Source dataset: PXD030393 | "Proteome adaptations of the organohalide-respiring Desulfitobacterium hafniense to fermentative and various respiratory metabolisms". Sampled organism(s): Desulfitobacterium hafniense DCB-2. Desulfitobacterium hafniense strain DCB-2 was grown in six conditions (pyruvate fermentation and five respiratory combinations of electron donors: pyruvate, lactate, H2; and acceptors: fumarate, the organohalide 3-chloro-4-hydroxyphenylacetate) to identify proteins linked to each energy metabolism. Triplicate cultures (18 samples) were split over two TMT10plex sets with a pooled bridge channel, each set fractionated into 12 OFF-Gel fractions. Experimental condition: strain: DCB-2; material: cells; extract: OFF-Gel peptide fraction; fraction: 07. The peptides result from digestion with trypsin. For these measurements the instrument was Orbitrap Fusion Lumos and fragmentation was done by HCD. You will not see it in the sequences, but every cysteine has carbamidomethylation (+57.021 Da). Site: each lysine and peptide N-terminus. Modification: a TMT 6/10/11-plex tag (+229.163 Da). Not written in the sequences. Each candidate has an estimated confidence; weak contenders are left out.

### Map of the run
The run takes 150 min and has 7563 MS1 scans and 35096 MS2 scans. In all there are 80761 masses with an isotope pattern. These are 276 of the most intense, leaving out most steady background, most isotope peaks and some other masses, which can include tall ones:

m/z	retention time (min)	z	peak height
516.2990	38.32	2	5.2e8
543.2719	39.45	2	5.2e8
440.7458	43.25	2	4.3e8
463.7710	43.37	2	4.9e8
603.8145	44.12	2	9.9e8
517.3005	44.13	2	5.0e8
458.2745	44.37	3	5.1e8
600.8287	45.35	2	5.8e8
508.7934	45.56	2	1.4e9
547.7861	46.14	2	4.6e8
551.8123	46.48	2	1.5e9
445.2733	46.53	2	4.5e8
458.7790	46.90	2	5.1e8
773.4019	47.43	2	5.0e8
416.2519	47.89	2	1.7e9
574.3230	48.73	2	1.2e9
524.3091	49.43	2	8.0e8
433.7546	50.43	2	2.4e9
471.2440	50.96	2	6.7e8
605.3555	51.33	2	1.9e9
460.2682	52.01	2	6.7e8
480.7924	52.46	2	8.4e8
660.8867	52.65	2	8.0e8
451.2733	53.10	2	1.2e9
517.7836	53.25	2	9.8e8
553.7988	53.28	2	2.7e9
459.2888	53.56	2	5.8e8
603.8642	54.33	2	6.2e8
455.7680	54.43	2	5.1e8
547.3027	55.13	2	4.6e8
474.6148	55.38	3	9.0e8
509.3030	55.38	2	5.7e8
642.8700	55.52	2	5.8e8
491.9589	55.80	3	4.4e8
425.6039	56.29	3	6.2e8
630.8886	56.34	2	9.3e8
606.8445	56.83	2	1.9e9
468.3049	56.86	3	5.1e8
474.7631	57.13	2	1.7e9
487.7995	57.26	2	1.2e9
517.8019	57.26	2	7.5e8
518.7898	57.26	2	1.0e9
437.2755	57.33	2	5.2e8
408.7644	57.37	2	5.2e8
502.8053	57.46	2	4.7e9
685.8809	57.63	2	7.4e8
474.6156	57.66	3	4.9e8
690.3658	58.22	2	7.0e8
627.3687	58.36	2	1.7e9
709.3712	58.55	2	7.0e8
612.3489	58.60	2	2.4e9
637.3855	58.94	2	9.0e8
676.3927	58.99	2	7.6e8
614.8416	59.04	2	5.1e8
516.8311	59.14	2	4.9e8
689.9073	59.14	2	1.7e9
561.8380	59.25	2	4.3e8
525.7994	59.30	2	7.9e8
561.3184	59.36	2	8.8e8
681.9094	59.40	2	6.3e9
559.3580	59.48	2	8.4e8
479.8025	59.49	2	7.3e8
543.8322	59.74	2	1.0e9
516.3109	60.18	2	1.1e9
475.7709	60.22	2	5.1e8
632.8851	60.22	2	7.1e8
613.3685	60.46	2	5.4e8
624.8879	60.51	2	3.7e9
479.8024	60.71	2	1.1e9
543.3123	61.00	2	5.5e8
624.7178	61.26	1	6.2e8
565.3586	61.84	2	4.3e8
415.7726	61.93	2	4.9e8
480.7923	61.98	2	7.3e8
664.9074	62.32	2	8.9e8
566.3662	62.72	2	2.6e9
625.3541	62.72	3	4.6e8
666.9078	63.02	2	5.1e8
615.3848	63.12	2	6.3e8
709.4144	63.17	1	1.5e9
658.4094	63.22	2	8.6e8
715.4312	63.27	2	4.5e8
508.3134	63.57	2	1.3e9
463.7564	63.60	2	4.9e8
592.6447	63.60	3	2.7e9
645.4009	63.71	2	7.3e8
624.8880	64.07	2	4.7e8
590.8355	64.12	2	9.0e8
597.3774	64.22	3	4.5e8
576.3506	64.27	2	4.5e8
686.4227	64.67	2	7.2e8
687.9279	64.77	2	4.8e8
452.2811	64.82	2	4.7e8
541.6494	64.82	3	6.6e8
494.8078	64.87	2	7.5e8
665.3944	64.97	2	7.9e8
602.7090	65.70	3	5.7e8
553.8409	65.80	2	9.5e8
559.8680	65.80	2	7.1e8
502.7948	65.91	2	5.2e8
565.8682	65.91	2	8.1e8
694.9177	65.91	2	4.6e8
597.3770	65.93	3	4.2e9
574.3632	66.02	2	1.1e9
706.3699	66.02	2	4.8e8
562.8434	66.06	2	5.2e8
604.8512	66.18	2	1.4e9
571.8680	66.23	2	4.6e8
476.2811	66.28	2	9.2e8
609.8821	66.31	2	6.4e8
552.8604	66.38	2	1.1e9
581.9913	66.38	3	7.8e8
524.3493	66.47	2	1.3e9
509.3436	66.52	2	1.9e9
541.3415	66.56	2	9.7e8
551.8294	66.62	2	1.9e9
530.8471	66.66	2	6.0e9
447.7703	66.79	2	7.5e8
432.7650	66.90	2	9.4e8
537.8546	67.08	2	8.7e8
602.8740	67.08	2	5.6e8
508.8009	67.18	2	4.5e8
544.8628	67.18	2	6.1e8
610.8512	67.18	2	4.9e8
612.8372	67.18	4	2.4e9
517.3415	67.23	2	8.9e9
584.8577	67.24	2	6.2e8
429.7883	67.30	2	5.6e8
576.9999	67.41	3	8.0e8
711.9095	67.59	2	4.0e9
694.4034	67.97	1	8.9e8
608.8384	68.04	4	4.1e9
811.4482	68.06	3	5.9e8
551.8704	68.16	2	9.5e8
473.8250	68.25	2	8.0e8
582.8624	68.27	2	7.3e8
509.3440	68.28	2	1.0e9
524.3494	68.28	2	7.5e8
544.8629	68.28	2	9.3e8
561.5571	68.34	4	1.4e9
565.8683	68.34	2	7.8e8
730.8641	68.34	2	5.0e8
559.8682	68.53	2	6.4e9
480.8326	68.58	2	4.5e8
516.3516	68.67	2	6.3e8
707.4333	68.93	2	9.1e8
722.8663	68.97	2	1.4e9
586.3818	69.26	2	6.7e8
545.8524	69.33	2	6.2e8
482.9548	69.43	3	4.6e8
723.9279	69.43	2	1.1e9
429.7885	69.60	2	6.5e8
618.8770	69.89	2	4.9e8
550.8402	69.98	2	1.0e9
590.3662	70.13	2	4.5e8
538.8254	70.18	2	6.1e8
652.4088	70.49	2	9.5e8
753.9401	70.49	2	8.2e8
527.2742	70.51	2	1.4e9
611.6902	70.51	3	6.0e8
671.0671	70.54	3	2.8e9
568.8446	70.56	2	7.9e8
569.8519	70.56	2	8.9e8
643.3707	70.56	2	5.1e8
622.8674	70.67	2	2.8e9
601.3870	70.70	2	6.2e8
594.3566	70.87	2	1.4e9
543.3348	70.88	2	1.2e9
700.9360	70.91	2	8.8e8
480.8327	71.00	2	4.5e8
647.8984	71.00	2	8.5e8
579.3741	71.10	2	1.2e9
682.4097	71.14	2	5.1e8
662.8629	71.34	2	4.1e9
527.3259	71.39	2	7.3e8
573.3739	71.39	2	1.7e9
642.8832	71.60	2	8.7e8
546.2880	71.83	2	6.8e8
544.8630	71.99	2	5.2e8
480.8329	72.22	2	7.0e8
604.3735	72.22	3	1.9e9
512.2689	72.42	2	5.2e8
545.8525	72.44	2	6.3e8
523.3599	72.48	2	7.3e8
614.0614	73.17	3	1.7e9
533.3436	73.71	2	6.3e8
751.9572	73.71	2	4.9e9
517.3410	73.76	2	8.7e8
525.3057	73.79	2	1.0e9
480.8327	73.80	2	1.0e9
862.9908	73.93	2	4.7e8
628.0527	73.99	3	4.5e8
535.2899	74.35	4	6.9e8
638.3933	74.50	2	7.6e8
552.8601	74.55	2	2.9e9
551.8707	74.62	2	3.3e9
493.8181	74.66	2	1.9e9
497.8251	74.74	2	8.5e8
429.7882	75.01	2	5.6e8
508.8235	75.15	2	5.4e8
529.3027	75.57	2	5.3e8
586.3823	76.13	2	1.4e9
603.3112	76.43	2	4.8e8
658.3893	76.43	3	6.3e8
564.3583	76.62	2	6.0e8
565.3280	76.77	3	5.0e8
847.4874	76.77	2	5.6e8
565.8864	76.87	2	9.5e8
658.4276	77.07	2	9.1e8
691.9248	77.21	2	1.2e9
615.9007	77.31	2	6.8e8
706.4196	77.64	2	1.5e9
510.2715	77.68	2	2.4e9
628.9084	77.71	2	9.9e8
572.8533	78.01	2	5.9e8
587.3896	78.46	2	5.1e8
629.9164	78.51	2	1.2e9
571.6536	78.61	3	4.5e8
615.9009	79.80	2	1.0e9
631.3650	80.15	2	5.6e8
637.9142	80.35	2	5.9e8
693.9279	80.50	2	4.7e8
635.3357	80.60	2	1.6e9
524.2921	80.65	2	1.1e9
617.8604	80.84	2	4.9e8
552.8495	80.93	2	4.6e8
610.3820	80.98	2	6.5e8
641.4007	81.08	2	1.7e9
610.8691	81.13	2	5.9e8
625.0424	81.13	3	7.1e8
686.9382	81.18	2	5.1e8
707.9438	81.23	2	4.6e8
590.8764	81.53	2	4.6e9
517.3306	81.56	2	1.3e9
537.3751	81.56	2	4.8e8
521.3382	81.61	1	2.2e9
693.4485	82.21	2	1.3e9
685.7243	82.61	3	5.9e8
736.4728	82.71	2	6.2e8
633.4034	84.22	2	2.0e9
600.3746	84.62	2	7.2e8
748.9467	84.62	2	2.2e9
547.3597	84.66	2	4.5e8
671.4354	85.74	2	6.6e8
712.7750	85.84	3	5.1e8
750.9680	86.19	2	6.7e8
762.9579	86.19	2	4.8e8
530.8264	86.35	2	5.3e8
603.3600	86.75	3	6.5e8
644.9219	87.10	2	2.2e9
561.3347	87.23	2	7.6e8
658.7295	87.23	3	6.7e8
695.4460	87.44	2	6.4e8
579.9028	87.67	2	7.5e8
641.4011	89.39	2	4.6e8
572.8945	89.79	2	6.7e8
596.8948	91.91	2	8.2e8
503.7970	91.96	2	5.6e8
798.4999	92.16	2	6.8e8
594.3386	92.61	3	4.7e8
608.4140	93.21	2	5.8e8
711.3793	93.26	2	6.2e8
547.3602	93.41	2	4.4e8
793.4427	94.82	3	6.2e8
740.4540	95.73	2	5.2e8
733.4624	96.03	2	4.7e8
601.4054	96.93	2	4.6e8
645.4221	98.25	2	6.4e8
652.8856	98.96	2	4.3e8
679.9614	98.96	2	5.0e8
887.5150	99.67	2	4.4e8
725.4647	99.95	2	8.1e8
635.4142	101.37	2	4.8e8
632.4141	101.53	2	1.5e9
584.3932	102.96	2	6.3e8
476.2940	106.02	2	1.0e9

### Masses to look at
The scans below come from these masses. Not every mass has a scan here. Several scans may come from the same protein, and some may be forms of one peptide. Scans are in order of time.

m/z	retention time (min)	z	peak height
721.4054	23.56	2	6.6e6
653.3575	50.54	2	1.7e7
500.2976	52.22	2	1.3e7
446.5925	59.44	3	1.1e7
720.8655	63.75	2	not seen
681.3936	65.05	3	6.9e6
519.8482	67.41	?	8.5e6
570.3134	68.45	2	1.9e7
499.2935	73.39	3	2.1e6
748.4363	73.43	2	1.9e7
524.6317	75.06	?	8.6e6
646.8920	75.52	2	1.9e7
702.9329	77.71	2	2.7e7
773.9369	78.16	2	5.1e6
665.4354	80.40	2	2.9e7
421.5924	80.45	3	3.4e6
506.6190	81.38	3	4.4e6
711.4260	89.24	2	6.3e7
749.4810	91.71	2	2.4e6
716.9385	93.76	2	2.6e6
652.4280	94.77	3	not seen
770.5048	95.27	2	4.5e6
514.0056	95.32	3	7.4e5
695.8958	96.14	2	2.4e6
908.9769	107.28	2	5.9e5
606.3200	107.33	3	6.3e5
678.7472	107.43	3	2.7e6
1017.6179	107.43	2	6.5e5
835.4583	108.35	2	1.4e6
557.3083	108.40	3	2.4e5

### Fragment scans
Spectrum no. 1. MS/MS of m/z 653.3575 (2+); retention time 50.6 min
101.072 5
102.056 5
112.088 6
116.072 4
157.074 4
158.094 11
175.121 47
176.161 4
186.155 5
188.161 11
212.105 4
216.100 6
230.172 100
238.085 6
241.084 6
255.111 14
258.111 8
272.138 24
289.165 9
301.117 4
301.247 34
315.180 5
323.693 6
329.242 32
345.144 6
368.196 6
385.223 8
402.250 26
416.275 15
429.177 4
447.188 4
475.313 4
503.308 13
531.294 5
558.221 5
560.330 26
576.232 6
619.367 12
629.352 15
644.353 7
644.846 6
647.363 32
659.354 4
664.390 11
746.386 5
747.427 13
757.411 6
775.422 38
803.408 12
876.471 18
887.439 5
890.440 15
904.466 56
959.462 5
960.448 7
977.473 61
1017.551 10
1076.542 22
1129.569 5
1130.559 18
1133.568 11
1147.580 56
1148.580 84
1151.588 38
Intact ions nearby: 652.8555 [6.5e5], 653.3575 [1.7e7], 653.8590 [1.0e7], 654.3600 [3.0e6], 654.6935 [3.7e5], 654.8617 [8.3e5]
Fragment assignments:
| m/z | ion |
|---|---|
| 101.072 | imm. Q |
| 102.056 | imm. E |
| 112.088 | imm. R-NH3 |
| 158.094 | y1-NH3+ |
| 175.121 | y1+ |
| 216.100 | internal SQ |
| 230.172 | cleaved tag |
| 258.111 | internal QE |
| 272.138 | y2-NH3+ |
| 289.165 | y2+ |
| 301.247 | a1+ |
| 329.242 | b1+ |
| 345.144 | internal SQE |
| 385.223 | y3-NH3+ |
| 402.250 | y3+ |
| 416.275 | b2+ |
| 475.313 | a3+ |
| 503.308 | b3+ |
| 531.294 | y4+ |
| 560.330 | b4+ |
| 619.367 | a5+ |
| 629.352 | b5-H2O+ |
| 644.353 | precursor-H2O++ |
| 644.846 | precursor-NH3++ |
| 647.363 | b5+ |
| 659.354 | y5+ |
| 746.386 | y6+ |
| 747.427 | a6+ |
| 757.411 | b6-H2O+ |
| 775.422 | b6+ |
| 803.408 | y7+ |
| 876.471 | a7+ |
| 887.439 | b7-NH3+ |
| 890.440 | y8+ |
| 904.466 | b7+ |
| 959.462 | y9-H2O+ |
| 960.448 | y9-NH3+ |
| 977.473 | y9+ |
| 1017.551 | b8+ |
Peptide matches:
1. VSSGSQELNR (confidence 0.99)

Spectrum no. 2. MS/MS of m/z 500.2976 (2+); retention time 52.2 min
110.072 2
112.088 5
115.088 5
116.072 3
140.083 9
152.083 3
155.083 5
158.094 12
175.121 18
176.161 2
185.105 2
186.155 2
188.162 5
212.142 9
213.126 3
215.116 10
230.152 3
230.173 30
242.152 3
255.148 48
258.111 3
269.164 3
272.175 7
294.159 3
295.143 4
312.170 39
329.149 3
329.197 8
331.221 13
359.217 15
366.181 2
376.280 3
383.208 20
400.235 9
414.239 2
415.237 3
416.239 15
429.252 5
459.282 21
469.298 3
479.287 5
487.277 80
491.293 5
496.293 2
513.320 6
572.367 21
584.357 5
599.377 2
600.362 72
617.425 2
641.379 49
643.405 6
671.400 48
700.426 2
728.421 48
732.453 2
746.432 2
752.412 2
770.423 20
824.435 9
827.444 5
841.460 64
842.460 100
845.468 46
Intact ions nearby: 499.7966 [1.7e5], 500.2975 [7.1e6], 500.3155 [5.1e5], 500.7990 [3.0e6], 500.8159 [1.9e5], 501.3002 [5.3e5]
Fragment assignments:
| m/z | ion |
|---|---|
| 112.088 | imm. R-NH3 |
| 155.083 | internal GP |
| 158.094 | y1-NH3+ |
| 175.121 | y1+ |
| 230.173 | cleaved tag |
| 242.152 | internal GAI |
| 255.148 | y2-NH3+ |
| 272.175 | y2+ |
| 312.170 | y3-NH3+ |
| 329.197 | y3+ |
| 331.221 | a1+ |
| 359.217 | b1+ |
| 383.208 | y4-NH3+ |
| 400.235 | y4+ |
| 416.239 | b2+ |
| 459.282 | a3+ |
| 487.277 | b3+ |
| 491.293 | precursor-H2O++ |
| 496.293 | y5-NH3+ |
| 513.320 | y5+ |
| 572.367 | a4+ |
| 584.357 | y6+ |
| 600.362 | b4+ |
| 641.379 | y7+ |
| 643.405 | a5+ |
| 671.400 | b5+ |
| 700.426 | a6+ |
| 728.421 | b6+ |
Peptide matches:
1. EGAIAGPR (confidence 0.99)

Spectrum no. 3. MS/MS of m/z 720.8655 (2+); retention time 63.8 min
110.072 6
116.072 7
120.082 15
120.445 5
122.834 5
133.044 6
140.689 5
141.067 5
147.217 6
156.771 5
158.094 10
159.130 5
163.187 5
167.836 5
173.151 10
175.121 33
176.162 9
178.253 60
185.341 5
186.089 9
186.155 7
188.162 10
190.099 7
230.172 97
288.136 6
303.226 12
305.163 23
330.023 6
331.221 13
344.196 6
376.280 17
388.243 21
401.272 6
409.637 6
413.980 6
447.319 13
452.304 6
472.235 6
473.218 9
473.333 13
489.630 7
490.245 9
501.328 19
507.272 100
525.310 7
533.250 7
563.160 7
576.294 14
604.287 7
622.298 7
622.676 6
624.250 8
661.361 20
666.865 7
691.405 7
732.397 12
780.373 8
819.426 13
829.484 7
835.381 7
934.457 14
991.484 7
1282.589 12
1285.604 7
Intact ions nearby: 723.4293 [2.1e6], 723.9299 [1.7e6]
Fragment assignments:
| m/z | ion |
|---|---|
| 120.082 | imm. F |
| 133.044 | imm. C(cam) |
| 158.094 | y1-NH3+ |
| 175.121 | y1+ |
| 186.089 | internal GQ |
| 230.172 | cleaved tag |
| 303.226 | a1+ |
| 305.163 | y2-NH3+ |
| 331.221 | b1+ |
| 388.243 | b2+ |
| 473.333 | a3+ |
| 490.245 | y4-NH3+ |
| 501.328 | b3+ |
| 507.272 | y4+ |
| 622.298 | y5+ |
| 661.361 | b4+ |
| 732.397 | b5+ |
| 780.373 | y7+ |
| 819.426 | b6+ |
| 934.457 | b7+ |
| 991.484 | b8+ |
Peptide matches:
1. TGICASN(deam)GQFR (confidence 0.99)

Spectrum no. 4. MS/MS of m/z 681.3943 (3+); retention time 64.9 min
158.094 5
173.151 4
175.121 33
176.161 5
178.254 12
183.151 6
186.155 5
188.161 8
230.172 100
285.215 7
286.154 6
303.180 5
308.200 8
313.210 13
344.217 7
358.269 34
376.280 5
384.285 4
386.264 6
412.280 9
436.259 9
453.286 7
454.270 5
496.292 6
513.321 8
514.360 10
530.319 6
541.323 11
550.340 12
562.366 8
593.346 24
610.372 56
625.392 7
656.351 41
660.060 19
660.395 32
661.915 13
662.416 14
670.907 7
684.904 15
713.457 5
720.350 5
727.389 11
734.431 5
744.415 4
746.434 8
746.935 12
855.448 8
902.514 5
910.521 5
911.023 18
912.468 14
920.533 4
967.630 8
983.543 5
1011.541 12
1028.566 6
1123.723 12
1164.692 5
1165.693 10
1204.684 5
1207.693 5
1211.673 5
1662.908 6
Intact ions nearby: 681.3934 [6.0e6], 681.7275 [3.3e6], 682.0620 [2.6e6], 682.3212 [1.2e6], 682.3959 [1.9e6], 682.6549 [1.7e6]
Fragment assignments:
| m/z | ion |
|---|---|
| 158.094 | y1-NH3+ |
| 175.121 | y1+ |
| 230.172 | cleaved tag |
| 286.154 | y2-NH3+ |
| 303.180 | y2+ |
| 308.200 | internal PPI |
| 412.280 | b2-CH4SO+ |
| 436.259 | internal PPIQ |
| 496.292 | y4-NH3+ |
| 513.321 | y4+ |
| 514.360 | internal GVK |
| 541.323 | b3-CH4SO+ |
| 562.366 | y8++ |
| 593.346 | y5-NH3+ |
| 610.372 | y5+ |
| 656.351 | b4-CH4SO+ |
| 660.060 | precursor-CH4SO+++ |
| 660.395 | precursor-CH4SO+++ isotope |
| 661.915 | y10++ |
| 662.416 | y10++ isotope |
| 720.350 | b4+ |
| 727.389 | b5-CH4SO+ |
| 855.448 | b6-CH4SO+ |
| 912.468 | b7-CH4SO+ |
| 967.630 | y6+ |
| 1011.541 | b8-CH4SO+ |
| 1123.723 | y8+ |
Peptide matches:
1. M(ox)VEDAQGVKPPIQR (confidence 0.99)

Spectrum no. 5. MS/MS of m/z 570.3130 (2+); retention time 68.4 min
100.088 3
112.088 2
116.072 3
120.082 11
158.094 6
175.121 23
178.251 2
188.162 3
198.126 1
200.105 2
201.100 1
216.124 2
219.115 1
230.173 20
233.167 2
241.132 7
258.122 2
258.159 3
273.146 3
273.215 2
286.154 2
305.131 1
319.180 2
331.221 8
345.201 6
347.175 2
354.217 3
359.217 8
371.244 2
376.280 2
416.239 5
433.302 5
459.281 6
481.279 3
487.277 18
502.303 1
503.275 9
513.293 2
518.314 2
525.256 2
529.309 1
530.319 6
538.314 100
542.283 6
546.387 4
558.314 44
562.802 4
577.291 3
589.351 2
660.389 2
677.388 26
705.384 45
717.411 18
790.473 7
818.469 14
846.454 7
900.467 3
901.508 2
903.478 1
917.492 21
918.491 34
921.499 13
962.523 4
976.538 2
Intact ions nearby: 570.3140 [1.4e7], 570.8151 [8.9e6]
Fragment assignments:
| m/z | ion |
|---|---|
| 112.088 | imm. R-NH3 |
| 120.082 | imm. F |
| 158.094 | y1-NH3+ |
| 175.121 | y1+ |
| 200.105 | internal GAA |
| 230.173 | cleaved tag |
| 258.159 | y2-CH4SO+ |
| 305.131 | y2-NH3+ |
| 331.221 | a1+ |
| 347.175 | internal GAAF |
| 359.217 | b1+ |
| 371.244 | y3-CH4SO+ |
| 416.239 | b2+ |
| 459.281 | a3+ |
| 487.277 | b3+ |
| 518.314 | y4-CH4SO+ |
| 530.319 | a4+ |
| 538.314 | precursor-CH4SO++ |
| 558.314 | b4+ |
| 589.351 | y5-CH4SO+ |
| 660.389 | y6-CH4SO+ |
| 677.388 | a5+ |
| 705.384 | b5+ |
| 717.411 | y7-CH4SO+ |
| 790.473 | a6+ |
| 818.469 | b6+ |
| 901.508 | b7-CH4SO+ |
Peptide matches:
1. EGAAFLM(ox)R (confidence 0.99)

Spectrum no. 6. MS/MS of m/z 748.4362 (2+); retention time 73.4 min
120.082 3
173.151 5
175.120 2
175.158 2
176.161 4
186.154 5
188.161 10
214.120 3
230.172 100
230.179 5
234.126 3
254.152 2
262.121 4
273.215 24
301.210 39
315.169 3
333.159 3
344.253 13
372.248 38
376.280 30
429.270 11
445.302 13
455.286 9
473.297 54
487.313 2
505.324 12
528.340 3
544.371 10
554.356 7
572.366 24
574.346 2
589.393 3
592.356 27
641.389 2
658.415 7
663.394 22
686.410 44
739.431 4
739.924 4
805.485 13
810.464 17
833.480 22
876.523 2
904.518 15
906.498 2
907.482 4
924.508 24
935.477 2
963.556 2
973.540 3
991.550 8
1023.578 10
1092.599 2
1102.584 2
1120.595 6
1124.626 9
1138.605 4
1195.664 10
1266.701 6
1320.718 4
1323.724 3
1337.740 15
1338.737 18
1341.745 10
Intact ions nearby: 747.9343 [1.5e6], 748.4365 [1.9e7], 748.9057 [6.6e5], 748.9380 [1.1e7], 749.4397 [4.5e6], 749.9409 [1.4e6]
Fragment assignments:
| m/z | ion |
|---|---|
| 120.082 | imm. F |
| 214.120 | internal VN |
| 230.172 | cleaved tag |
| 234.126 | internal NF-CO |
| 262.121 | internal NF |
| 273.215 | a1+ |
| 301.210 | b1+ |
| 315.169 | internal TVN |
| 333.159 | internal NFA |
| 344.253 | a2+ |
| 372.248 | b2+ |
| 376.280 | y1+ |
| 445.302 | a3+ |
| 455.286 | b3-H2O+ |
| 473.297 | b3+ |
| 487.313 | y2-H2O+ |
| 505.324 | y2+ |
| 544.371 | a4+ |
| 554.356 | b4-H2O+ |
| 572.366 | b4+ |
| 574.346 | y3-H2O+ |
| 592.356 | y3+ |
| 658.415 | a5+ |
| 663.394 | y4+ |
| 686.410 | b5+ |
| 739.431 | precursor-H2O++ |
| 739.924 | precursor-NH3++ |
| 805.485 | a6+ |
| 810.464 | y5+ |
| 833.480 | b6+ |
| 876.523 | a7+ |
| 904.518 | b7+ |
| 906.498 | y6-H2O+ |
| 907.482 | y6-NH3+ |
| 924.508 | y6+ |
| 963.556 | a8+ |
| 973.540 | b8-H2O+ |
| 991.550 | b8+ |
| 1023.578 | y7+ |
| 1092.599 | a9+ |
| 1102.584 | b9-H2O+ |
| 1120.595 | b9+ |
| 1124.626 | y8+ |
| 1195.664 | y9+ |
Peptide matches:
1. AATVNFASEK (confidence 0.99)

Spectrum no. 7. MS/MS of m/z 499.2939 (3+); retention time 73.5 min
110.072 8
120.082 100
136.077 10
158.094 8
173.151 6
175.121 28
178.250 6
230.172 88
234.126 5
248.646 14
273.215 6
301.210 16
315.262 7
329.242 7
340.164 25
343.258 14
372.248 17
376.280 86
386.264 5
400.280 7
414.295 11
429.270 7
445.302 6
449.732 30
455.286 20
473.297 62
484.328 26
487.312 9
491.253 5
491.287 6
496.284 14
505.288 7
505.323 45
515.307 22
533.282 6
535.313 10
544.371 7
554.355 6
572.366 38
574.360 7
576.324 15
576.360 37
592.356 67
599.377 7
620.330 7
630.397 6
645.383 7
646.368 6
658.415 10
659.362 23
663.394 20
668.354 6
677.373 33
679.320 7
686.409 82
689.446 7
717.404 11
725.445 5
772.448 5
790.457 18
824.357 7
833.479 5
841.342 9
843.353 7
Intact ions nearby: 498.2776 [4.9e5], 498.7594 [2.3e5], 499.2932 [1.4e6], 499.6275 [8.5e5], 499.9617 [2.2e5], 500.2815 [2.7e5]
Same neutral mass as scan 6, in a different charge state and at about the same time. Shared peaks include that scan's b3+, b4+, b5+, b6+, y1+, y2+, y3+ and y4+.
Fragment assignments:
| m/z | ion |
|---|---|
| 120.082 | imm. F |
| 230.172 | cleaved tag |
| 273.215 | a1+ |
| 301.210 | b1+ |
| 372.248 | b2+ |
| 376.280 | y1+ |
| 445.302 | a3+ |
| 455.286 | b3-H2O+ |
| 473.297 | b3+ |
| 487.312 | y2-H2O+ |
| 505.323 | y2+ |
| 544.371 | a4+ |
| 554.355 | b4-H2O+ |
| 572.366 | b4+ |
| 592.356 | y3+ |
| 645.383 | y4-H2O+ |
| 646.368 | y4-NH3+ |
| 658.415 | a5+ |
| 663.394 | y4+ |
| 686.409 | b5+ |
| 833.479 | b6+ |
Peptide matches:
1. AATVNFASEK (confidence 0.99)

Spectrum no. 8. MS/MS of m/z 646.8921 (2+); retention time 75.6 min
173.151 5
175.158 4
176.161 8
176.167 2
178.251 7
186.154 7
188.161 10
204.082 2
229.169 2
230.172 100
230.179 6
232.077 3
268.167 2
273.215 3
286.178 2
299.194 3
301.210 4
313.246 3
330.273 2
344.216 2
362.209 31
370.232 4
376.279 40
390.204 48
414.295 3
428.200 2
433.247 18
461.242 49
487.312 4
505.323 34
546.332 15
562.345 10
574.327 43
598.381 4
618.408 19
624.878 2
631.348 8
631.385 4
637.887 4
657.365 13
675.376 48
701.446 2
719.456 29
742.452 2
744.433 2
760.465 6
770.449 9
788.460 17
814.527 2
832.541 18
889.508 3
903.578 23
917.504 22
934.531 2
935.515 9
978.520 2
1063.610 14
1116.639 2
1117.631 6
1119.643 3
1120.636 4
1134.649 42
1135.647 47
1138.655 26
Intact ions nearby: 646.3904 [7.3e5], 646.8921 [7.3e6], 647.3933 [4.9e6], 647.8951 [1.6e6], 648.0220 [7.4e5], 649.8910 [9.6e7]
Fragment assignments:
| m/z | ion |
|---|---|
| 230.172 | cleaved tag |
| 268.167 | internal ALT-H2O |
| 286.178 | internal ALT |
| 362.209 | a1+ |
| 376.279 | y1+ |
| 390.204 | b1+ |
| 433.247 | a2+ |
| 461.242 | b2+ |
| 487.312 | y2-H2O+ |
| 505.323 | y2+ |
| 546.332 | a3+ |
| 574.327 | b3+ |
| 618.408 | y3+ |
| 637.887 | precursor-H2O++ |
| 657.365 | b4-H2O+ |
| 675.376 | b4+ |
| 701.446 | y4-H2O+ |
| 719.456 | y4+ |
| 760.465 | a5+ |
| 770.449 | b5-H2O+ |
| 788.460 | b5+ |
| 814.527 | y5-H2O+ |
| 832.541 | y5+ |
| 889.508 | a6+ |
| 903.578 | y6+ |
| 917.504 | b6+ |
Peptide matches:
1. CALTIEK (confidence 0.85)
2. CAITLEK (confidence 0.15)
The I/L forms fit the peaks equally well.

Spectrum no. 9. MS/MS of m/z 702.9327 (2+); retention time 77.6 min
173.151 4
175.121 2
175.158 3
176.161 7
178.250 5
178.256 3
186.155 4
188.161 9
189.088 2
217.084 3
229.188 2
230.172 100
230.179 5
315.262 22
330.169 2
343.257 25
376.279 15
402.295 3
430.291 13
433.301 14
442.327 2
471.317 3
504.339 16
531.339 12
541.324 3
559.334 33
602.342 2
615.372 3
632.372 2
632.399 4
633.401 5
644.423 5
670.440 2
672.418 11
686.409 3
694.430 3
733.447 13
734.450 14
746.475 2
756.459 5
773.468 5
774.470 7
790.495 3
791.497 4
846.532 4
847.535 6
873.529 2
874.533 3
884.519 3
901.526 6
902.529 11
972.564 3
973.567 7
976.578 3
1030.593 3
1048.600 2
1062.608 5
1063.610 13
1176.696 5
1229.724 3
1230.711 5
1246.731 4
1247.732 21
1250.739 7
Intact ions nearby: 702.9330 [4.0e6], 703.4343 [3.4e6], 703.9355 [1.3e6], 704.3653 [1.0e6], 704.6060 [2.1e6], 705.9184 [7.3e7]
Fragment assignments:
| m/z | ion |
|---|---|
| 189.088 | internal SE-CO |
| 217.084 | internal SE |
| 230.172 | cleaved tag |
| 315.262 | a1+ |
| 330.169 | internal SEI |
| 343.257 | b1+ |
| 376.279 | y1+ |
| 402.295 | a2+ |
| 430.291 | b2+ |
| 433.301 | y2+ |
| 504.339 | y3+ |
| 531.339 | a3+ |
| 541.324 | b3-H2O+ |
| 559.334 | b3+ |
| 615.372 | y4-NH3+ |
| 632.399 | y4+ |
| 644.423 | a4+ |
| 672.418 | b4+ |
| 733.447 | y5+ |
| 773.468 | b5+ |
| 846.532 | y6+ |
| 873.529 | a6+ |
| 901.526 | b6+ |
| 972.564 | b7+ |
| 1062.608 | y8+ |
Peptide matches:
1. LSEITQAGK (confidence 0.99)

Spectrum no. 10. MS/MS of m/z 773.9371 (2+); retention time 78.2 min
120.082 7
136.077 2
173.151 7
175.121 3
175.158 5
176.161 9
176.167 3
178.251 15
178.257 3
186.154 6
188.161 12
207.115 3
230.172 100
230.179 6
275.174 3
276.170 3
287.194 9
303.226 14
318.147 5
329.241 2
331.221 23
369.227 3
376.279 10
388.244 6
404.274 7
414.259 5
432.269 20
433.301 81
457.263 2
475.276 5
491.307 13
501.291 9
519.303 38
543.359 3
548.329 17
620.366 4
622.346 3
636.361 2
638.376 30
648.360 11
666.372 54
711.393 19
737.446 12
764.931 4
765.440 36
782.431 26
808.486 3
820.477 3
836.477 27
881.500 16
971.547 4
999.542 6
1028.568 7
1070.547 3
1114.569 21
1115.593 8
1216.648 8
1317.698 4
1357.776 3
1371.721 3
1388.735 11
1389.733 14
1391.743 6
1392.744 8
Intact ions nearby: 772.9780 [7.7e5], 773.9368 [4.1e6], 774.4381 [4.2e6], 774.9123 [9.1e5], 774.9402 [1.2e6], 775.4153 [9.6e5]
Fragment assignments:
| m/z | ion |
|---|---|
| 120.082 | imm. F |
| 136.077 | imm. Y |
| 230.172 | cleaved tag |
| 303.226 | a1+ |
| 331.221 | b1+ |
| 376.279 | y1+ |
| 404.274 | a2+ |
| 414.259 | b2-H2O+ |
| 432.269 | b2+ |
| 433.301 | y2+ |
| 491.307 | a3+ |
| 501.291 | b3-H2O+ |
| 519.303 | b3+ |
| 548.329 | y3+ |
| 638.376 | a4+ |
| 648.360 | b4-H2O+ |
| 666.372 | b4+ |
| 711.393 | y4+ |
| 737.446 | a5+ |
| 764.931 | precursor-H2O++ |
| 765.440 | b5+ |
| 782.431 | y5+ |
| 808.486 | a6+ |
| 836.477 | b6+ |
| 881.500 | y6+ |
| 971.547 | a7+ |
| 999.542 | b7+ |
| 1028.568 | y7+ |
| 1114.569 | b8+ |
| 1115.593 | y8+ |
| 1216.648 | y9+ |
Peptide matches:
1. TTSFVAYDGK (confidence 0.99)

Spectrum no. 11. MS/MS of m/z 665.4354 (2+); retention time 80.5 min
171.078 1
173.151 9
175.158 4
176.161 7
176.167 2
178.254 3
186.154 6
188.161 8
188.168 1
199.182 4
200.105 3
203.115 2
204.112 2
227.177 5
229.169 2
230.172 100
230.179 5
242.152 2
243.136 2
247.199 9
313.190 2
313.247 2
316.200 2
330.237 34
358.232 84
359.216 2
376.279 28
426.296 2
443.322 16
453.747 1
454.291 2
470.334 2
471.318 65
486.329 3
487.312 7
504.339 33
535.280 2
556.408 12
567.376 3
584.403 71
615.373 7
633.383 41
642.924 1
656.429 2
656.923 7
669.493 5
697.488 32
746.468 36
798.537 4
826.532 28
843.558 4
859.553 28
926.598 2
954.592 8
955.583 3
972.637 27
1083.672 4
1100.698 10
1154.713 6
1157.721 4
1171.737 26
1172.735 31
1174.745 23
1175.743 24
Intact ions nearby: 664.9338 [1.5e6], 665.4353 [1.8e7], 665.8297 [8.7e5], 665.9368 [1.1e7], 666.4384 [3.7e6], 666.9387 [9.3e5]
Fragment assignments:
| m/z | ion |
|---|---|
| 199.182 | internal LL-CO |
| 227.177 | internal LL |
| 230.172 | cleaved tag |
| 243.136 | internal IE |
| 330.237 | a1+ |
| 358.232 | b1+ |
| 376.279 | y1+ |
| 443.322 | a2+ |
| 454.291 | b2-NH3+ |
| 471.318 | b2+ |
| 486.329 | y2-H2O+ |
| 487.312 | y2-NH3+ |
| 504.339 | y2+ |
| 556.408 | a3+ |
| 567.376 | b3-NH3+ |
| 584.403 | b3+ |
| 615.373 | y3-H2O+ |
| 633.383 | y3+ |
| 656.429 | precursor-H2O++ |
| 656.923 | precursor-NH3++ |
| 669.493 | a4+ |
| 697.488 | b4+ |
| 746.468 | y4+ |
| 798.537 | a5+ |
| 826.532 | b5+ |
| 859.553 | y5+ |
| 926.598 | a6+ |
| 954.592 | b6+ |
| 972.637 | y6+ |
Peptide matches:
1. QLLIEQK (confidence 0.99)

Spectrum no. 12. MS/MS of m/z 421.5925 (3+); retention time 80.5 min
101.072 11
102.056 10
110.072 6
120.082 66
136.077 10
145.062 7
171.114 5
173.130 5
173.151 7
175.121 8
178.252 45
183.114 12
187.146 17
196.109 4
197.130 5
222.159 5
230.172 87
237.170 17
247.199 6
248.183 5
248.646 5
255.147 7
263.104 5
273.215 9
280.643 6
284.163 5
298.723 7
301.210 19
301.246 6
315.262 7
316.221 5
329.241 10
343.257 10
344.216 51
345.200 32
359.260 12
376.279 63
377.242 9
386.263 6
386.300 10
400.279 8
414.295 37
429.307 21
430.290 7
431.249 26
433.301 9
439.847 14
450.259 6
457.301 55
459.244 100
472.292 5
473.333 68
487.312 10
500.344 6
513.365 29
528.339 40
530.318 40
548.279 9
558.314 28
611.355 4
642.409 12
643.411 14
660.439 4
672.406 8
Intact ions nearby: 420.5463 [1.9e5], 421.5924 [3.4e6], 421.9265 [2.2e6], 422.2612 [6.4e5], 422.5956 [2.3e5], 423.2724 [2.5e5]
Fragment assignments:
| m/z | ion |
|---|---|
| 120.082 | imm. F |
| 230.172 | cleaved tag |
| 237.170 | y2++ |
| 316.221 | a1+ |
| 344.216 | b1+ |
| 376.279 | y1+ |
| 429.307 | a2+ |
| 457.301 | b2+ |
| 473.333 | y2+ |
| 500.344 | a3+ |
| 528.339 | b3+ |
Peptide matches:
1. NLAFDPK (confidence 0.80)

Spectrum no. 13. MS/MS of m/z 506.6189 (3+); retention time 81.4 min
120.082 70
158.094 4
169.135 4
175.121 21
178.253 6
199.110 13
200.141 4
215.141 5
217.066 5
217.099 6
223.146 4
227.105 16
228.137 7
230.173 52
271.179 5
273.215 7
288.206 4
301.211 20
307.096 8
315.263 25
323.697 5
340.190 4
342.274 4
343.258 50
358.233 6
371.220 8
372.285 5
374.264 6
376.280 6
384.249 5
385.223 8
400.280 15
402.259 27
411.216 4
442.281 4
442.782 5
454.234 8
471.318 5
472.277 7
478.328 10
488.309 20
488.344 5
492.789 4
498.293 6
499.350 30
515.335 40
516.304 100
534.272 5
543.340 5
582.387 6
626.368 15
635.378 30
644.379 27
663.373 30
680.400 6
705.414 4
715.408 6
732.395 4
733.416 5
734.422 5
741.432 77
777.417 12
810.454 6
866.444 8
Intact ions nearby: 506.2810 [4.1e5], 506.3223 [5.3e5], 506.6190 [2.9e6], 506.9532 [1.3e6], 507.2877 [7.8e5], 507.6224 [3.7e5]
Fragment assignments:
| m/z | ion |
|---|---|
| 120.082 | imm. F |
| 158.094 | y1-NH3+ |
| 175.121 | y1+ |
| 199.110 | internal PE-CO |
| 200.141 | internal IN-CO |
| 227.105 | internal PE |
| 228.137 | internal IN |
| 230.173 | cleaved tag |
| 271.179 | y2-NH3+ |
| 273.215 | a1+ |
| 288.206 | y2+ |
| 301.211 | b1+ |
| 340.190 | internal PEI |
| 371.220 | y6++ |
| 374.264 | a2+ |
| 384.249 | b2-H2O+ |
| 385.223 | y3-NH3+ |
| 402.259 | b2+ |
| 454.234 | internal NPEI |
| 488.309 | a3+ |
| 498.293 | b3-H2O+ |
| 515.335 | y4+ |
| 516.304 | b3+ |
| 626.368 | y5-H2O+ |
| 635.378 | a4+ |
| 644.379 | y5+ |
| 663.373 | b4+ |
| 741.432 | y6+ |
| 777.417 | b5+ |
Peptide matches:
1. ATNFNPEINIR (confidence 0.99)

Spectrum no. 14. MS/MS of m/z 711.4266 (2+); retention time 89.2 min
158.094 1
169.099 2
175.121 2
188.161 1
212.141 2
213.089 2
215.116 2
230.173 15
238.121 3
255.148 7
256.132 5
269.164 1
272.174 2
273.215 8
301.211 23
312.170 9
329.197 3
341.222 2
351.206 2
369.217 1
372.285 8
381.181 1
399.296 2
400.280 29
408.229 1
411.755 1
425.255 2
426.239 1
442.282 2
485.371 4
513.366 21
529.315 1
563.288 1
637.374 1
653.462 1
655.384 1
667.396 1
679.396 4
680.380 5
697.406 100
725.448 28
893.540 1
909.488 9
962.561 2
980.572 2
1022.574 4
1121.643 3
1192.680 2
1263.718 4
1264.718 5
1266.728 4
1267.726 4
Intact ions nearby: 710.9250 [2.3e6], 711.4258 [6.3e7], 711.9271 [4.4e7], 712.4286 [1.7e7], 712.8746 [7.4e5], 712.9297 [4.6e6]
Fragment assignments:
| m/z | ion |
|---|---|
| 158.094 | y1-NH3+ |
| 169.099 | internal PA |
| 175.121 | y1+ |
| 213.089 | internal PD |
| 230.173 | cleaved tag |
| 238.121 | internal PAS-H2O |
| 255.148 | y2-NH3+ |
| 256.132 | internal PAS |
| 272.174 | y2+ |
| 273.215 | a1+ |
| 301.211 | b1+ |
| 312.170 | y3-NH3+ |
| 329.197 | y3+ |
| 369.217 | internal PASL |
| 372.285 | a2+ |
| 381.181 | internal PDPA |
| 400.280 | b2+ |
| 425.255 | y4-NH3+ |
| 426.239 | internal PASLG |
| 442.282 | y4+ |
| 485.371 | a3+ |
| 513.366 | b3+ |
| 529.315 | y5+ |
| 679.396 | y7-H2O+ |
| 680.380 | y7-NH3+ |
| 697.406 | y7+ |
| 725.448 | b5+ |
| 893.540 | b7+ |
| 909.488 | y9+ |
| 962.561 | b8-H2O+ |
| 980.572 | b8+ |
| 1022.574 | y10+ |
| 1121.643 | y11+ |
Peptide matches:
1. AVLPDPASLGPR (confidence 0.99)

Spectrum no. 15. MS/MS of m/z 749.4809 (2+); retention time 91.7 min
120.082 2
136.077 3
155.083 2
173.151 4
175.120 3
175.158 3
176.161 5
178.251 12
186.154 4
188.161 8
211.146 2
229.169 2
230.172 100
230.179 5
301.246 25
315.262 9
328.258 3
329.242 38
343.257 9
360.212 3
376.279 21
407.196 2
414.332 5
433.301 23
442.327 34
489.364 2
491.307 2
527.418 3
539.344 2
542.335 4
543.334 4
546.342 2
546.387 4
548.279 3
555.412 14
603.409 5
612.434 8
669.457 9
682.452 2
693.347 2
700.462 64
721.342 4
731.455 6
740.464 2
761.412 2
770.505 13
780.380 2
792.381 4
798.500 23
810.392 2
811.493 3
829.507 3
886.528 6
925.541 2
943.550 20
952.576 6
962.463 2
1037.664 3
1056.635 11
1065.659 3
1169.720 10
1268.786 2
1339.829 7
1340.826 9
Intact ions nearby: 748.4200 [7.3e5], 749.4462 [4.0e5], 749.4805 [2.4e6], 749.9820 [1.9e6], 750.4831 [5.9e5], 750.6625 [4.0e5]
Fragment assignments:
| m/z | ion |
|---|---|
| 155.083 | internal PG |
| 230.172 | cleaved tag |
| 301.246 | a1+ |
| 329.242 | b1+ |
| 376.279 | y1+ |
| 414.332 | a2+ |
| 433.301 | y2+ |
| 442.327 | b2+ |
| 527.418 | a3+ |
| 546.387 | y3+ |
| 555.412 | b3+ |
| 603.409 | y4+ |
| 612.434 | b4+ |
| 669.457 | b5+ |
| 700.462 | y5+ |
| 770.505 | a6+ |
| 798.500 | b6+ |
| 811.493 | y6-H2O+ |
| 829.507 | y6+ |
| 886.528 | y7+ |
| 925.541 | y8-H2O+ |
| 943.550 | y8+ |
| 952.576 | b8+ |
| 1037.664 | a9+ |
| 1056.635 | y9+ |
| 1065.659 | b9+ |
| 1169.720 | y10+ |
Peptide matches:
1. VLLGGEPGIGK (confidence 0.99)

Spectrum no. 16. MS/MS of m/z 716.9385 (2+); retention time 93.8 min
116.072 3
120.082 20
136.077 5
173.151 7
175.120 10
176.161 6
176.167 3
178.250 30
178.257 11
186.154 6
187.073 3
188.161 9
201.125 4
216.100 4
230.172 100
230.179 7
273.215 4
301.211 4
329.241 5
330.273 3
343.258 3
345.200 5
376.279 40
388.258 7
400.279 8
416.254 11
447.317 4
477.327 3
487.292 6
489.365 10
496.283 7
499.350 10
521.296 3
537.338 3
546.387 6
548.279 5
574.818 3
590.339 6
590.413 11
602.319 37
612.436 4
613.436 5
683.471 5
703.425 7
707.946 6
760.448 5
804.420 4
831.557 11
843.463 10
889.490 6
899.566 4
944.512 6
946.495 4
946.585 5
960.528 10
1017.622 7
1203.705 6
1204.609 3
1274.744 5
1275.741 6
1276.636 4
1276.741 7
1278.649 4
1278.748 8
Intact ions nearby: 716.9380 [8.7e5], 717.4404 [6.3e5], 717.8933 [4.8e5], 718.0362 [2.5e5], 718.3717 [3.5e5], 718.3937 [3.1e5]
Fragment assignments:
| m/z | ion |
|---|---|
| 230.172 | cleaved tag |
| 376.279 | y1+ |
| 388.258 | a1+ |
| 416.254 | b1+ |
| 487.292 | b2+ |
| 489.365 | y2+ |
| 590.413 | y3+ |
| 602.319 | b3+ |
| 831.557 | y5+ |
| 843.463 | b5+ |
| 944.512 | b6+ |
| 946.585 | y6+ |
| 1017.622 | y7+ |
Peptide matches:
1. WADIQTLK (confidence 0.99)

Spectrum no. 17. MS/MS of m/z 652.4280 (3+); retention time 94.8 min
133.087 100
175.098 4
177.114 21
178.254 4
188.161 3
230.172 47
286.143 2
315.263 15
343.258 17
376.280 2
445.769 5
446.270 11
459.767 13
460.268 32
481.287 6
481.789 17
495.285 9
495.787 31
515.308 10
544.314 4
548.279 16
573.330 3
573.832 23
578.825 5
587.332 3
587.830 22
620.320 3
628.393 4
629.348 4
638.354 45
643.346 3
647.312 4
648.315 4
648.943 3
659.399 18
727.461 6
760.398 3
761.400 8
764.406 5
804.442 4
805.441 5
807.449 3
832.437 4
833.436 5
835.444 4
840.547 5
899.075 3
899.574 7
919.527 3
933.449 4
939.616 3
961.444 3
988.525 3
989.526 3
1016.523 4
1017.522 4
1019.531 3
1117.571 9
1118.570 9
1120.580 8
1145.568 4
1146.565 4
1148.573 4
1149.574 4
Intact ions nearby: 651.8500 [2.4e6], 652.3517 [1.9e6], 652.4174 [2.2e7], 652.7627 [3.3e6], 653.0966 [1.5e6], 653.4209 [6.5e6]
Fragment assignments:
| m/z | ion |
|---|---|
| 230.172 | cleaved tag |
| 315.263 | a1+ |
| 343.258 | b1+ |
| 376.280 | y1+ |
| 515.308 | b3+ |
| 628.393 | b4+ |
| 648.943 | b8++ |
| 659.399 | y4+ |
| 727.461 | b5+ |
| 840.547 | b6+ |
| 939.616 | b7+ |
Peptide matches:
1. IGDIVLVKPGEK (confidence 0.90)

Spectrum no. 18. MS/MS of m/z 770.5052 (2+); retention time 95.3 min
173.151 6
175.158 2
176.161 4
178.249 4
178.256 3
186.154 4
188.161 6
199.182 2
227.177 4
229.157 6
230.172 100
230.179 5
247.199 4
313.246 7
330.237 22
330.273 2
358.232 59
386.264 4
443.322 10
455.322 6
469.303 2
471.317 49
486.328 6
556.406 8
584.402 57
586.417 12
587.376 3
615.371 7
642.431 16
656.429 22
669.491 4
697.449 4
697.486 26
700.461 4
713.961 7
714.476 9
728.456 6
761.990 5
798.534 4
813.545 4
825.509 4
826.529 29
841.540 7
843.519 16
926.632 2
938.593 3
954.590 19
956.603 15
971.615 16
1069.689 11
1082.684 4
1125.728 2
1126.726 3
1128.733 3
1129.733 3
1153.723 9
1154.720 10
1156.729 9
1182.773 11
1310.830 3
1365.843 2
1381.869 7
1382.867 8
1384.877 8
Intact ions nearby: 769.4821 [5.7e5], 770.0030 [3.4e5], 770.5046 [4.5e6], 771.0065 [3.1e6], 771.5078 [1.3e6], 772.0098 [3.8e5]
Against scan 11, the neutral mass is about 210.14 Da heavier. Shared peaks include scan 11's b1+, b2+, b3+, b4+, b5+ and b6+. Shifted by that mass: scan 11's y1+ to 586.417 (y3+ here), y2+ to 714.476 (y4+ here), y3+ to 843.519 (y5+ here), y4+ to 956.603 (y6+ here), y5+ to 1069.689 (y7+ here).
Fragment assignments:
| m/z | ion |
|---|---|
| 199.182 | internal LL-CO |
| 227.177 | internal LL |
| 229.157 | y2+ |
| 230.172 | cleaved tag |
| 330.237 | a1+ |
| 358.232 | b1+ |
| 443.322 | a2+ |
| 455.322 | internal KP |
| 469.303 | internal LLIE |
| 471.317 | b2+ |
| 486.328 | internal QK |
| 556.406 | a3+ |
| 584.402 | b3+ |
| 586.417 | y3+ |
| 615.371 | internal EQK |
| 656.429 | b7++ |
| 669.491 | a4+ |
| 697.449 | y4-NH3+ |
| 697.486 | b4+ |
| 714.476 | y4+ |
| 728.456 | internal IEQK |
| 761.990 | precursor-NH3++ |
| 798.534 | a5+ |
| 825.509 | y5-H2O+ |
| 826.529 | b5+ |
| 843.519 | y5+ |
| 938.593 | y6-H2O+ |
| 954.590 | b6+ |
| 956.603 | y6+ |
| 1069.689 | y7+ |
| 1182.773 | y8+ |
Peptide matches:
1. QLLIEQKPL (confidence 0.99)

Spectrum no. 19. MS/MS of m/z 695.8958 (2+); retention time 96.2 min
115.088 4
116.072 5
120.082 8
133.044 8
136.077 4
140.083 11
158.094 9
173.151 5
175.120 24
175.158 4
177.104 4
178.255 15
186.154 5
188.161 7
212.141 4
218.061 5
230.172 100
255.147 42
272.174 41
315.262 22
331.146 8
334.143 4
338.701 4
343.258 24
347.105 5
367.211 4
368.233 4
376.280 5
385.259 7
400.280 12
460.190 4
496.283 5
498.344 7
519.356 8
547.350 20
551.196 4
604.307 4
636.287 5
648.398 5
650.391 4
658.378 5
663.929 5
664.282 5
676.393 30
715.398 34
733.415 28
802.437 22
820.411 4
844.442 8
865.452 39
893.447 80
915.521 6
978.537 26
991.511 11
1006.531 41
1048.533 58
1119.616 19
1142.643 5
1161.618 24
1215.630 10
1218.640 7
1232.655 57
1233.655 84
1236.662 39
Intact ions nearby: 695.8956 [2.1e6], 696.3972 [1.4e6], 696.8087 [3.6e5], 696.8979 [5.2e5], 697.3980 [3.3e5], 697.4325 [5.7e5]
Fragment assignments:
| m/z | ion |
|---|---|
| 120.082 | imm. F |
| 133.044 | imm. C(cam) |
| 158.094 | y1-NH3+ |
| 175.120 | y1+ |
| 218.061 | internal GC |
| 230.172 | cleaved tag |
| 255.147 | y2-NH3+ |
| 272.174 | y2+ |
| 315.262 | a1+ |
| 331.146 | internal GCI |
| 334.143 | internal GFE |
| 343.258 | b1+ |
| 347.105 | internal EGC |
| 368.233 | y3-NH3+ |
| 385.259 | y3+ |
| 400.280 | b2+ |
| 460.190 | internal EGCI |
| 498.344 | y4+ |
| 519.356 | a3+ |
| 547.350 | b3+ |
| 648.398 | a4+ |
| 658.378 | y5+ |
| 676.393 | b4+ |
| 715.398 | y6+ |
| 733.415 | b5+ |
| 844.442 | y7+ |
| 865.452 | a6+ |
| 893.447 | b6+ |
| 978.537 | a7+ |
| 991.511 | y8+ |
| 1006.531 | b7+ |
| 1048.533 | y9+ |
| 1119.616 | b8+ |
Peptide matches:
1. LGFEGCIIPR (confidence 0.99)

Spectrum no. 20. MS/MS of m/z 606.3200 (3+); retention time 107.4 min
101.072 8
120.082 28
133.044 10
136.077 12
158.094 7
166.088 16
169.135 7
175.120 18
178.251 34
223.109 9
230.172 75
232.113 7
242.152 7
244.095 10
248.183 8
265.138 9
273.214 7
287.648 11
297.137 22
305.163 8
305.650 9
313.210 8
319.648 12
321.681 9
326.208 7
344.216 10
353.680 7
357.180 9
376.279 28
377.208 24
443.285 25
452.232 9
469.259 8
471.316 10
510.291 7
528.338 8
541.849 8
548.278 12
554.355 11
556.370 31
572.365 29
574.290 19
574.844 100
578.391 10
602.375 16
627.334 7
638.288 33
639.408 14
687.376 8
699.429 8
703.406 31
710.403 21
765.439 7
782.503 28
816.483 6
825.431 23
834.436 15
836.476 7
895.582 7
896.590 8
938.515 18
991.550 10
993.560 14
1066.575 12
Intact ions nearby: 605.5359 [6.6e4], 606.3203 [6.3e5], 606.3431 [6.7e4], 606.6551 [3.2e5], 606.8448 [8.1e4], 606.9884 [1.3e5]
Fragment assignments:
| m/z | ion |
|---|---|
| 101.072 | imm. Q |
| 120.082 | imm. F |
| 158.094 | y1-NH3+ |
| 175.120 | y1+ |
| 230.172 | cleaved tag |
| 305.163 | y2-NH3+ |
| 357.180 | internal QLD |
| 377.208 | b1+ |
| 452.232 | y3-NH3+ |
| 469.259 | y3+ |
| 574.290 | b3-CH4SO+ |
| 638.288 | b3+ |
| 687.376 | b4-CH4SO+ |
| 710.403 | y5+ |
| 825.431 | y6+ |
| 938.515 | y7+ |
| 1066.575 | y8+ |
Peptide matches:
1. M(ox)M(ox)NLQLDQIFFR (confidence 0.99)

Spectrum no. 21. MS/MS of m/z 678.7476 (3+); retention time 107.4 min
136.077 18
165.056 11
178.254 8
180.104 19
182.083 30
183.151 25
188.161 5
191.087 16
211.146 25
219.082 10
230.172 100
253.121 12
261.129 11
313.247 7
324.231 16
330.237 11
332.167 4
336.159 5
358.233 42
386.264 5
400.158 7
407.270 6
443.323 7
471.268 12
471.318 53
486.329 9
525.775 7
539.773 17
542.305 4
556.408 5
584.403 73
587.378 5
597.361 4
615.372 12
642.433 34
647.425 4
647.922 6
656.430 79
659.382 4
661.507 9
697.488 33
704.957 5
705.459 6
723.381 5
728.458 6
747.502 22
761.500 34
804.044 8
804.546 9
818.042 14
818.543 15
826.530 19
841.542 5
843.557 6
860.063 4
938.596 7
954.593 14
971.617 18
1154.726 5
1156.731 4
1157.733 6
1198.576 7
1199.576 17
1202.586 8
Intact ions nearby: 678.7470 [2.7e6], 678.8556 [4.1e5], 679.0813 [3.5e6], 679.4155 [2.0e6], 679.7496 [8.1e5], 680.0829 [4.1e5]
Compared with scan 18, this peptide measures about 494.23 Da heavier. The peaks in common include that scan's b1+, b2+, b3+, b4+, b5+, b6+ and b7++. Shifted by that mass: that scan's y2+ to 723.381 (y6+ here).
Fragment assignments:
| m/z | ion |
|---|---|
| 136.077 | imm. Y |
| 182.083 | y1+ |
| 183.151 | internal PL-CO |
| 191.087 | internal M(ox)A-CO |
| 211.146 | internal PL |
| 219.082 | internal M(ox)A |
| 230.172 | cleaved tag |
| 253.121 | y2+ |
| 261.129 | internal LM(ox) |
| 324.231 | internal PLL |
| 330.237 | a1+ |
| 332.167 | internal LM(ox)A |
| 336.159 | y3-CH4SO+ |
| 358.233 | b1+ |
| 400.158 | y3+ |
| 443.323 | a2+ |
| 471.268 | internal PLLM(ox) |
| 471.318 | b2+ |
| 486.329 | internal QK |
| 542.305 | internal PLLM(ox)A |
| 556.408 | a3+ |
| 584.403 | b3+ |
| 597.361 | internal EQK-H2O |
| 615.372 | internal EQK |
| 647.425 | b7-H2O++ |
| 647.922 | b7-NH3++ |
| 656.430 | b7++ |
| 659.382 | y6-CH4SO+ |
| 697.488 | b4+ |
| 704.957 | b8++ |
| 705.459 | b8++ isotope |
| 723.381 | y6+ |
| 728.458 | internal IEQK |
| 761.500 | b9++ |
| 818.042 | b10++ |
| 818.543 | b10++ isotope |
| 826.530 | b5+ |
| 954.593 | b6+ |
Peptide matches:
1. QLLIEQKPLLM(ox)AY (confidence 0.99)

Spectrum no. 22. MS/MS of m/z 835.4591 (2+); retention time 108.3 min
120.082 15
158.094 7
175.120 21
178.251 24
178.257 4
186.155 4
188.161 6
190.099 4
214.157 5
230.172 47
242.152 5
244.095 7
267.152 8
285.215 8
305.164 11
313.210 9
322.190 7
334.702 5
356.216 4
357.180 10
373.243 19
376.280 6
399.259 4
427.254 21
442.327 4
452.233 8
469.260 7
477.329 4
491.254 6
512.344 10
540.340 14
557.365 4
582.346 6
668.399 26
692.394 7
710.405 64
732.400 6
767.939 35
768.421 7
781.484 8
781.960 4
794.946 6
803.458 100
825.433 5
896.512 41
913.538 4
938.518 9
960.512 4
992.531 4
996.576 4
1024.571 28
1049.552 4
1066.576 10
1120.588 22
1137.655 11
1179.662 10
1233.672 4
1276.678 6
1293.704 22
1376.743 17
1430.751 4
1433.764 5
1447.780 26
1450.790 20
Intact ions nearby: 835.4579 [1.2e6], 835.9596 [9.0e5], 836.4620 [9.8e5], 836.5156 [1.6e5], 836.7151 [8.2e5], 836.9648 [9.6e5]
Against scan 20, this peptide measures about 147.03 Da lighter. The peaks in common include that scan's y1+, y3+, y5+, y6+, y7+ and y8+. Shifted by that mass: scan 20's b3+ to 491.254 (b2+ here).
Fragment assignments:
| m/z | ion |
|---|---|
| 120.082 | imm. F |
| 158.094 | y1-NH3+ |
| 175.120 | y1+ |
| 230.172 | cleaved tag |
| 305.164 | y2-NH3+ |
| 322.190 | y2+ |
| 357.180 | internal QLD |
| 427.254 | b2-CH4SO+ |
| 452.233 | y3-NH3+ |
| 469.260 | y3+ |
| 491.254 | b2+ |
| 540.340 | b3-CH4SO+ |
| 582.346 | y4+ |
| 668.399 | b4-CH4SO+ |
| 710.405 | y5+ |
| 732.400 | b4+ |
| 781.484 | b5-CH4SO+ |
| 803.458 | precursor-CH4SO++ |
| 825.433 | y6+ |
| 896.512 | b6-CH4SO+ |
| 938.518 | y7+ |
| 960.512 | b6+ |
| 1024.571 | b7-CH4SO+ |
| 1049.552 | y8-NH3+ |
| 1066.576 | y8+ |
| 1137.655 | b8-CH4SO+ |
| 1179.662 | y9+ |
| 1276.678 | y10-NH3+ |
| 1293.704 | y10+ |
Peptide matches:
1. M(ox)NLQLDQIFFR (confidence 0.99)

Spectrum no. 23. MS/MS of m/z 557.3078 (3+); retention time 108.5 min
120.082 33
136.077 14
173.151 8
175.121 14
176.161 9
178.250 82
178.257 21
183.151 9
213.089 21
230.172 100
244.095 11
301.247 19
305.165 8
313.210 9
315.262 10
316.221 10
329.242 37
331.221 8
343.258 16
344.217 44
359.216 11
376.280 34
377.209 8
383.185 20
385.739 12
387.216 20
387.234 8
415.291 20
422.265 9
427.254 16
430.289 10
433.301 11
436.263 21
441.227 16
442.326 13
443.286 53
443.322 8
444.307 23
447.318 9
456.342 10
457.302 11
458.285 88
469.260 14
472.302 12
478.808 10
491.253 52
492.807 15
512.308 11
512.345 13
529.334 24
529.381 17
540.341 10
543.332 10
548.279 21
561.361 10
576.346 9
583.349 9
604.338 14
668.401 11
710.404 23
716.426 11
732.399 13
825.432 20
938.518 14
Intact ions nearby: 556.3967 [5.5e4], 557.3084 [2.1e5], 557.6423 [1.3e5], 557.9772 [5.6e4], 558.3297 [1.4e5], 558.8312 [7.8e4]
The same neutral mass as scan 22, in a different charge state and at about the same time. The peaks in common include scan 22's b2+, b4+, y1+, y3+, y5+, y6+ and y7+.
Fragment assignments:
| m/z | ion |
|---|---|
| 120.082 | imm. F |
| 175.121 | y1+ |
| 230.172 | cleaved tag |
| 305.165 | y2-NH3+ |
| 377.209 | b1+ |
| 427.254 | b2-CH4SO+ |
| 469.260 | y3+ |
| 491.253 | b2+ |
| 540.341 | b3-CH4SO+ |
| 576.346 | a3+ |
| 604.338 | b3+ |
| 668.401 | b4-CH4SO+ |
| 710.404 | y5+ |
| 732.399 | b4+ |
| 825.432 | y6+ |
| 938.518 | y7+ |
Peptide matches:
1. M(ox)NLQLDQIFFR (confidence 0.99)

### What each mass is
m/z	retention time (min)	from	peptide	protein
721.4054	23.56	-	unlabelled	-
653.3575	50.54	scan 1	VSSGSQELNR	radA
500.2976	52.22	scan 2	EGAIAGPR	radA
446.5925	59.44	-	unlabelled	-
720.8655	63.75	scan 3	TGICASN(deam)GQFR	Polyprenyl synthetase (Q251U4)
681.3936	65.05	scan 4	M(ox)VEDAQGVKPPIQR	Copper-exporting P-type ATPase (B8FRI3)
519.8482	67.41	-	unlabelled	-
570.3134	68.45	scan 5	EGAAFLM(ox)R	radA
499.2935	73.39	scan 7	AATVNFASEK	Copper-exporting P-type ATPase (B8FRI3)
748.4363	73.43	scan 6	AATVNFASEK	Copper-exporting P-type ATPase (B8FRI3)
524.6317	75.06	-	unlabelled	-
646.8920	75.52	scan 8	CALTIEK	Copper-exporting P-type ATPase (B8FRI3)
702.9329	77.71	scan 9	LSEITQAGK	UvrB/UvrC protein (B8G1T1)
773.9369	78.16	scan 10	TTSFVAYDGK	Copper-exporting P-type ATPase (B8FRI3)
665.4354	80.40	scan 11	QLLIEQK	Extracellular solute-binding protein family 1 (B8FVA1)
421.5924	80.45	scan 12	NLAFDPK (uncertain)	Extracellular solute-binding protein family 1 (B8FVA1), if the peptide is right
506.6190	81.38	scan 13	ATNFNPEINIR	Saccharopine dehydrogenase (B8FP80)
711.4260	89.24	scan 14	AVLPDPASLGPR	Saccharopine dehydrogenase (B8FP80)
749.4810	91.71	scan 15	VLLGGEPGIGK	radA
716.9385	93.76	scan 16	WADIQTLK	Uncharacterized protein (B8FQA4)
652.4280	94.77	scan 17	IGDIVLVKPGEK	Copper-exporting P-type ATPase (B8FRI3)
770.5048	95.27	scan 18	QLLIEQKPL	Extracellular solute-binding protein family 1 (B8FVA1)
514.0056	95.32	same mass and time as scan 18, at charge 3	QLLIEQKPL	Extracellular solute-binding protein family 1 (B8FVA1)
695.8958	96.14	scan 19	LGFEGCIIPR	radA
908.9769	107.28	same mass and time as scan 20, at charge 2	M(ox)M(ox)NLQLDQIFFR	Polyprenyl synthetase (Q251U4)
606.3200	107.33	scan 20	M(ox)M(ox)NLQLDQIFFR	Polyprenyl synthetase (Q251U4)
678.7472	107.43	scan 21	QLLIEQKPLLM(ox)AY	Extracellular solute-binding protein family 1 (B8FVA1)
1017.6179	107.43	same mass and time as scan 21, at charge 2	QLLIEQKPLLM(ox)AY	Extracellular solute-binding protein family 1 (B8FVA1)
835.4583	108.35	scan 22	M(ox)NLQLDQIFFR	Polyprenyl synthetase (Q251U4)
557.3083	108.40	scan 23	M(ox)NLQLDQIFFR	Polyprenyl synthetase (Q251U4)

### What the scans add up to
- Scans 1, 2, 5, 15 and 19: 5 peptides of DNA repair protein RadA (radA, B8G1T4). These scans cover residues 66-75, 87-97, 188-195, 213-220 and 410-419 of its 449 residues.
- Scans 3, 20, 22 and 23: 3 peptides of Polyprenyl synthetase (DSY0159, Q251U4). These scans cover residues 1-12 and 137-147 of its 319 residues.
- Scans 4, 6, 7, 8, 10 and 17: 5 peptides of Copper-exporting P-type ATPase (Dhaf_3727, B8FRI3). These scans cover residues 195-201, 211-220, 482-493, 557-570 and 771-780 of its 976 residues.
- Scans 11, 18 and 21: 3 peptides of Extracellular solute-binding protein family 1 (Dhaf_2583, B8FVA1). These scans cover residues 199-211 of its 349 residues. Scan 12 may belong here too.
- Scans 13 and 14: 2 peptides of Saccharopine dehydrogenase (Dhaf_1555, B8FP80). These scans cover residues 179-189 and 289-300 of its 401 residues.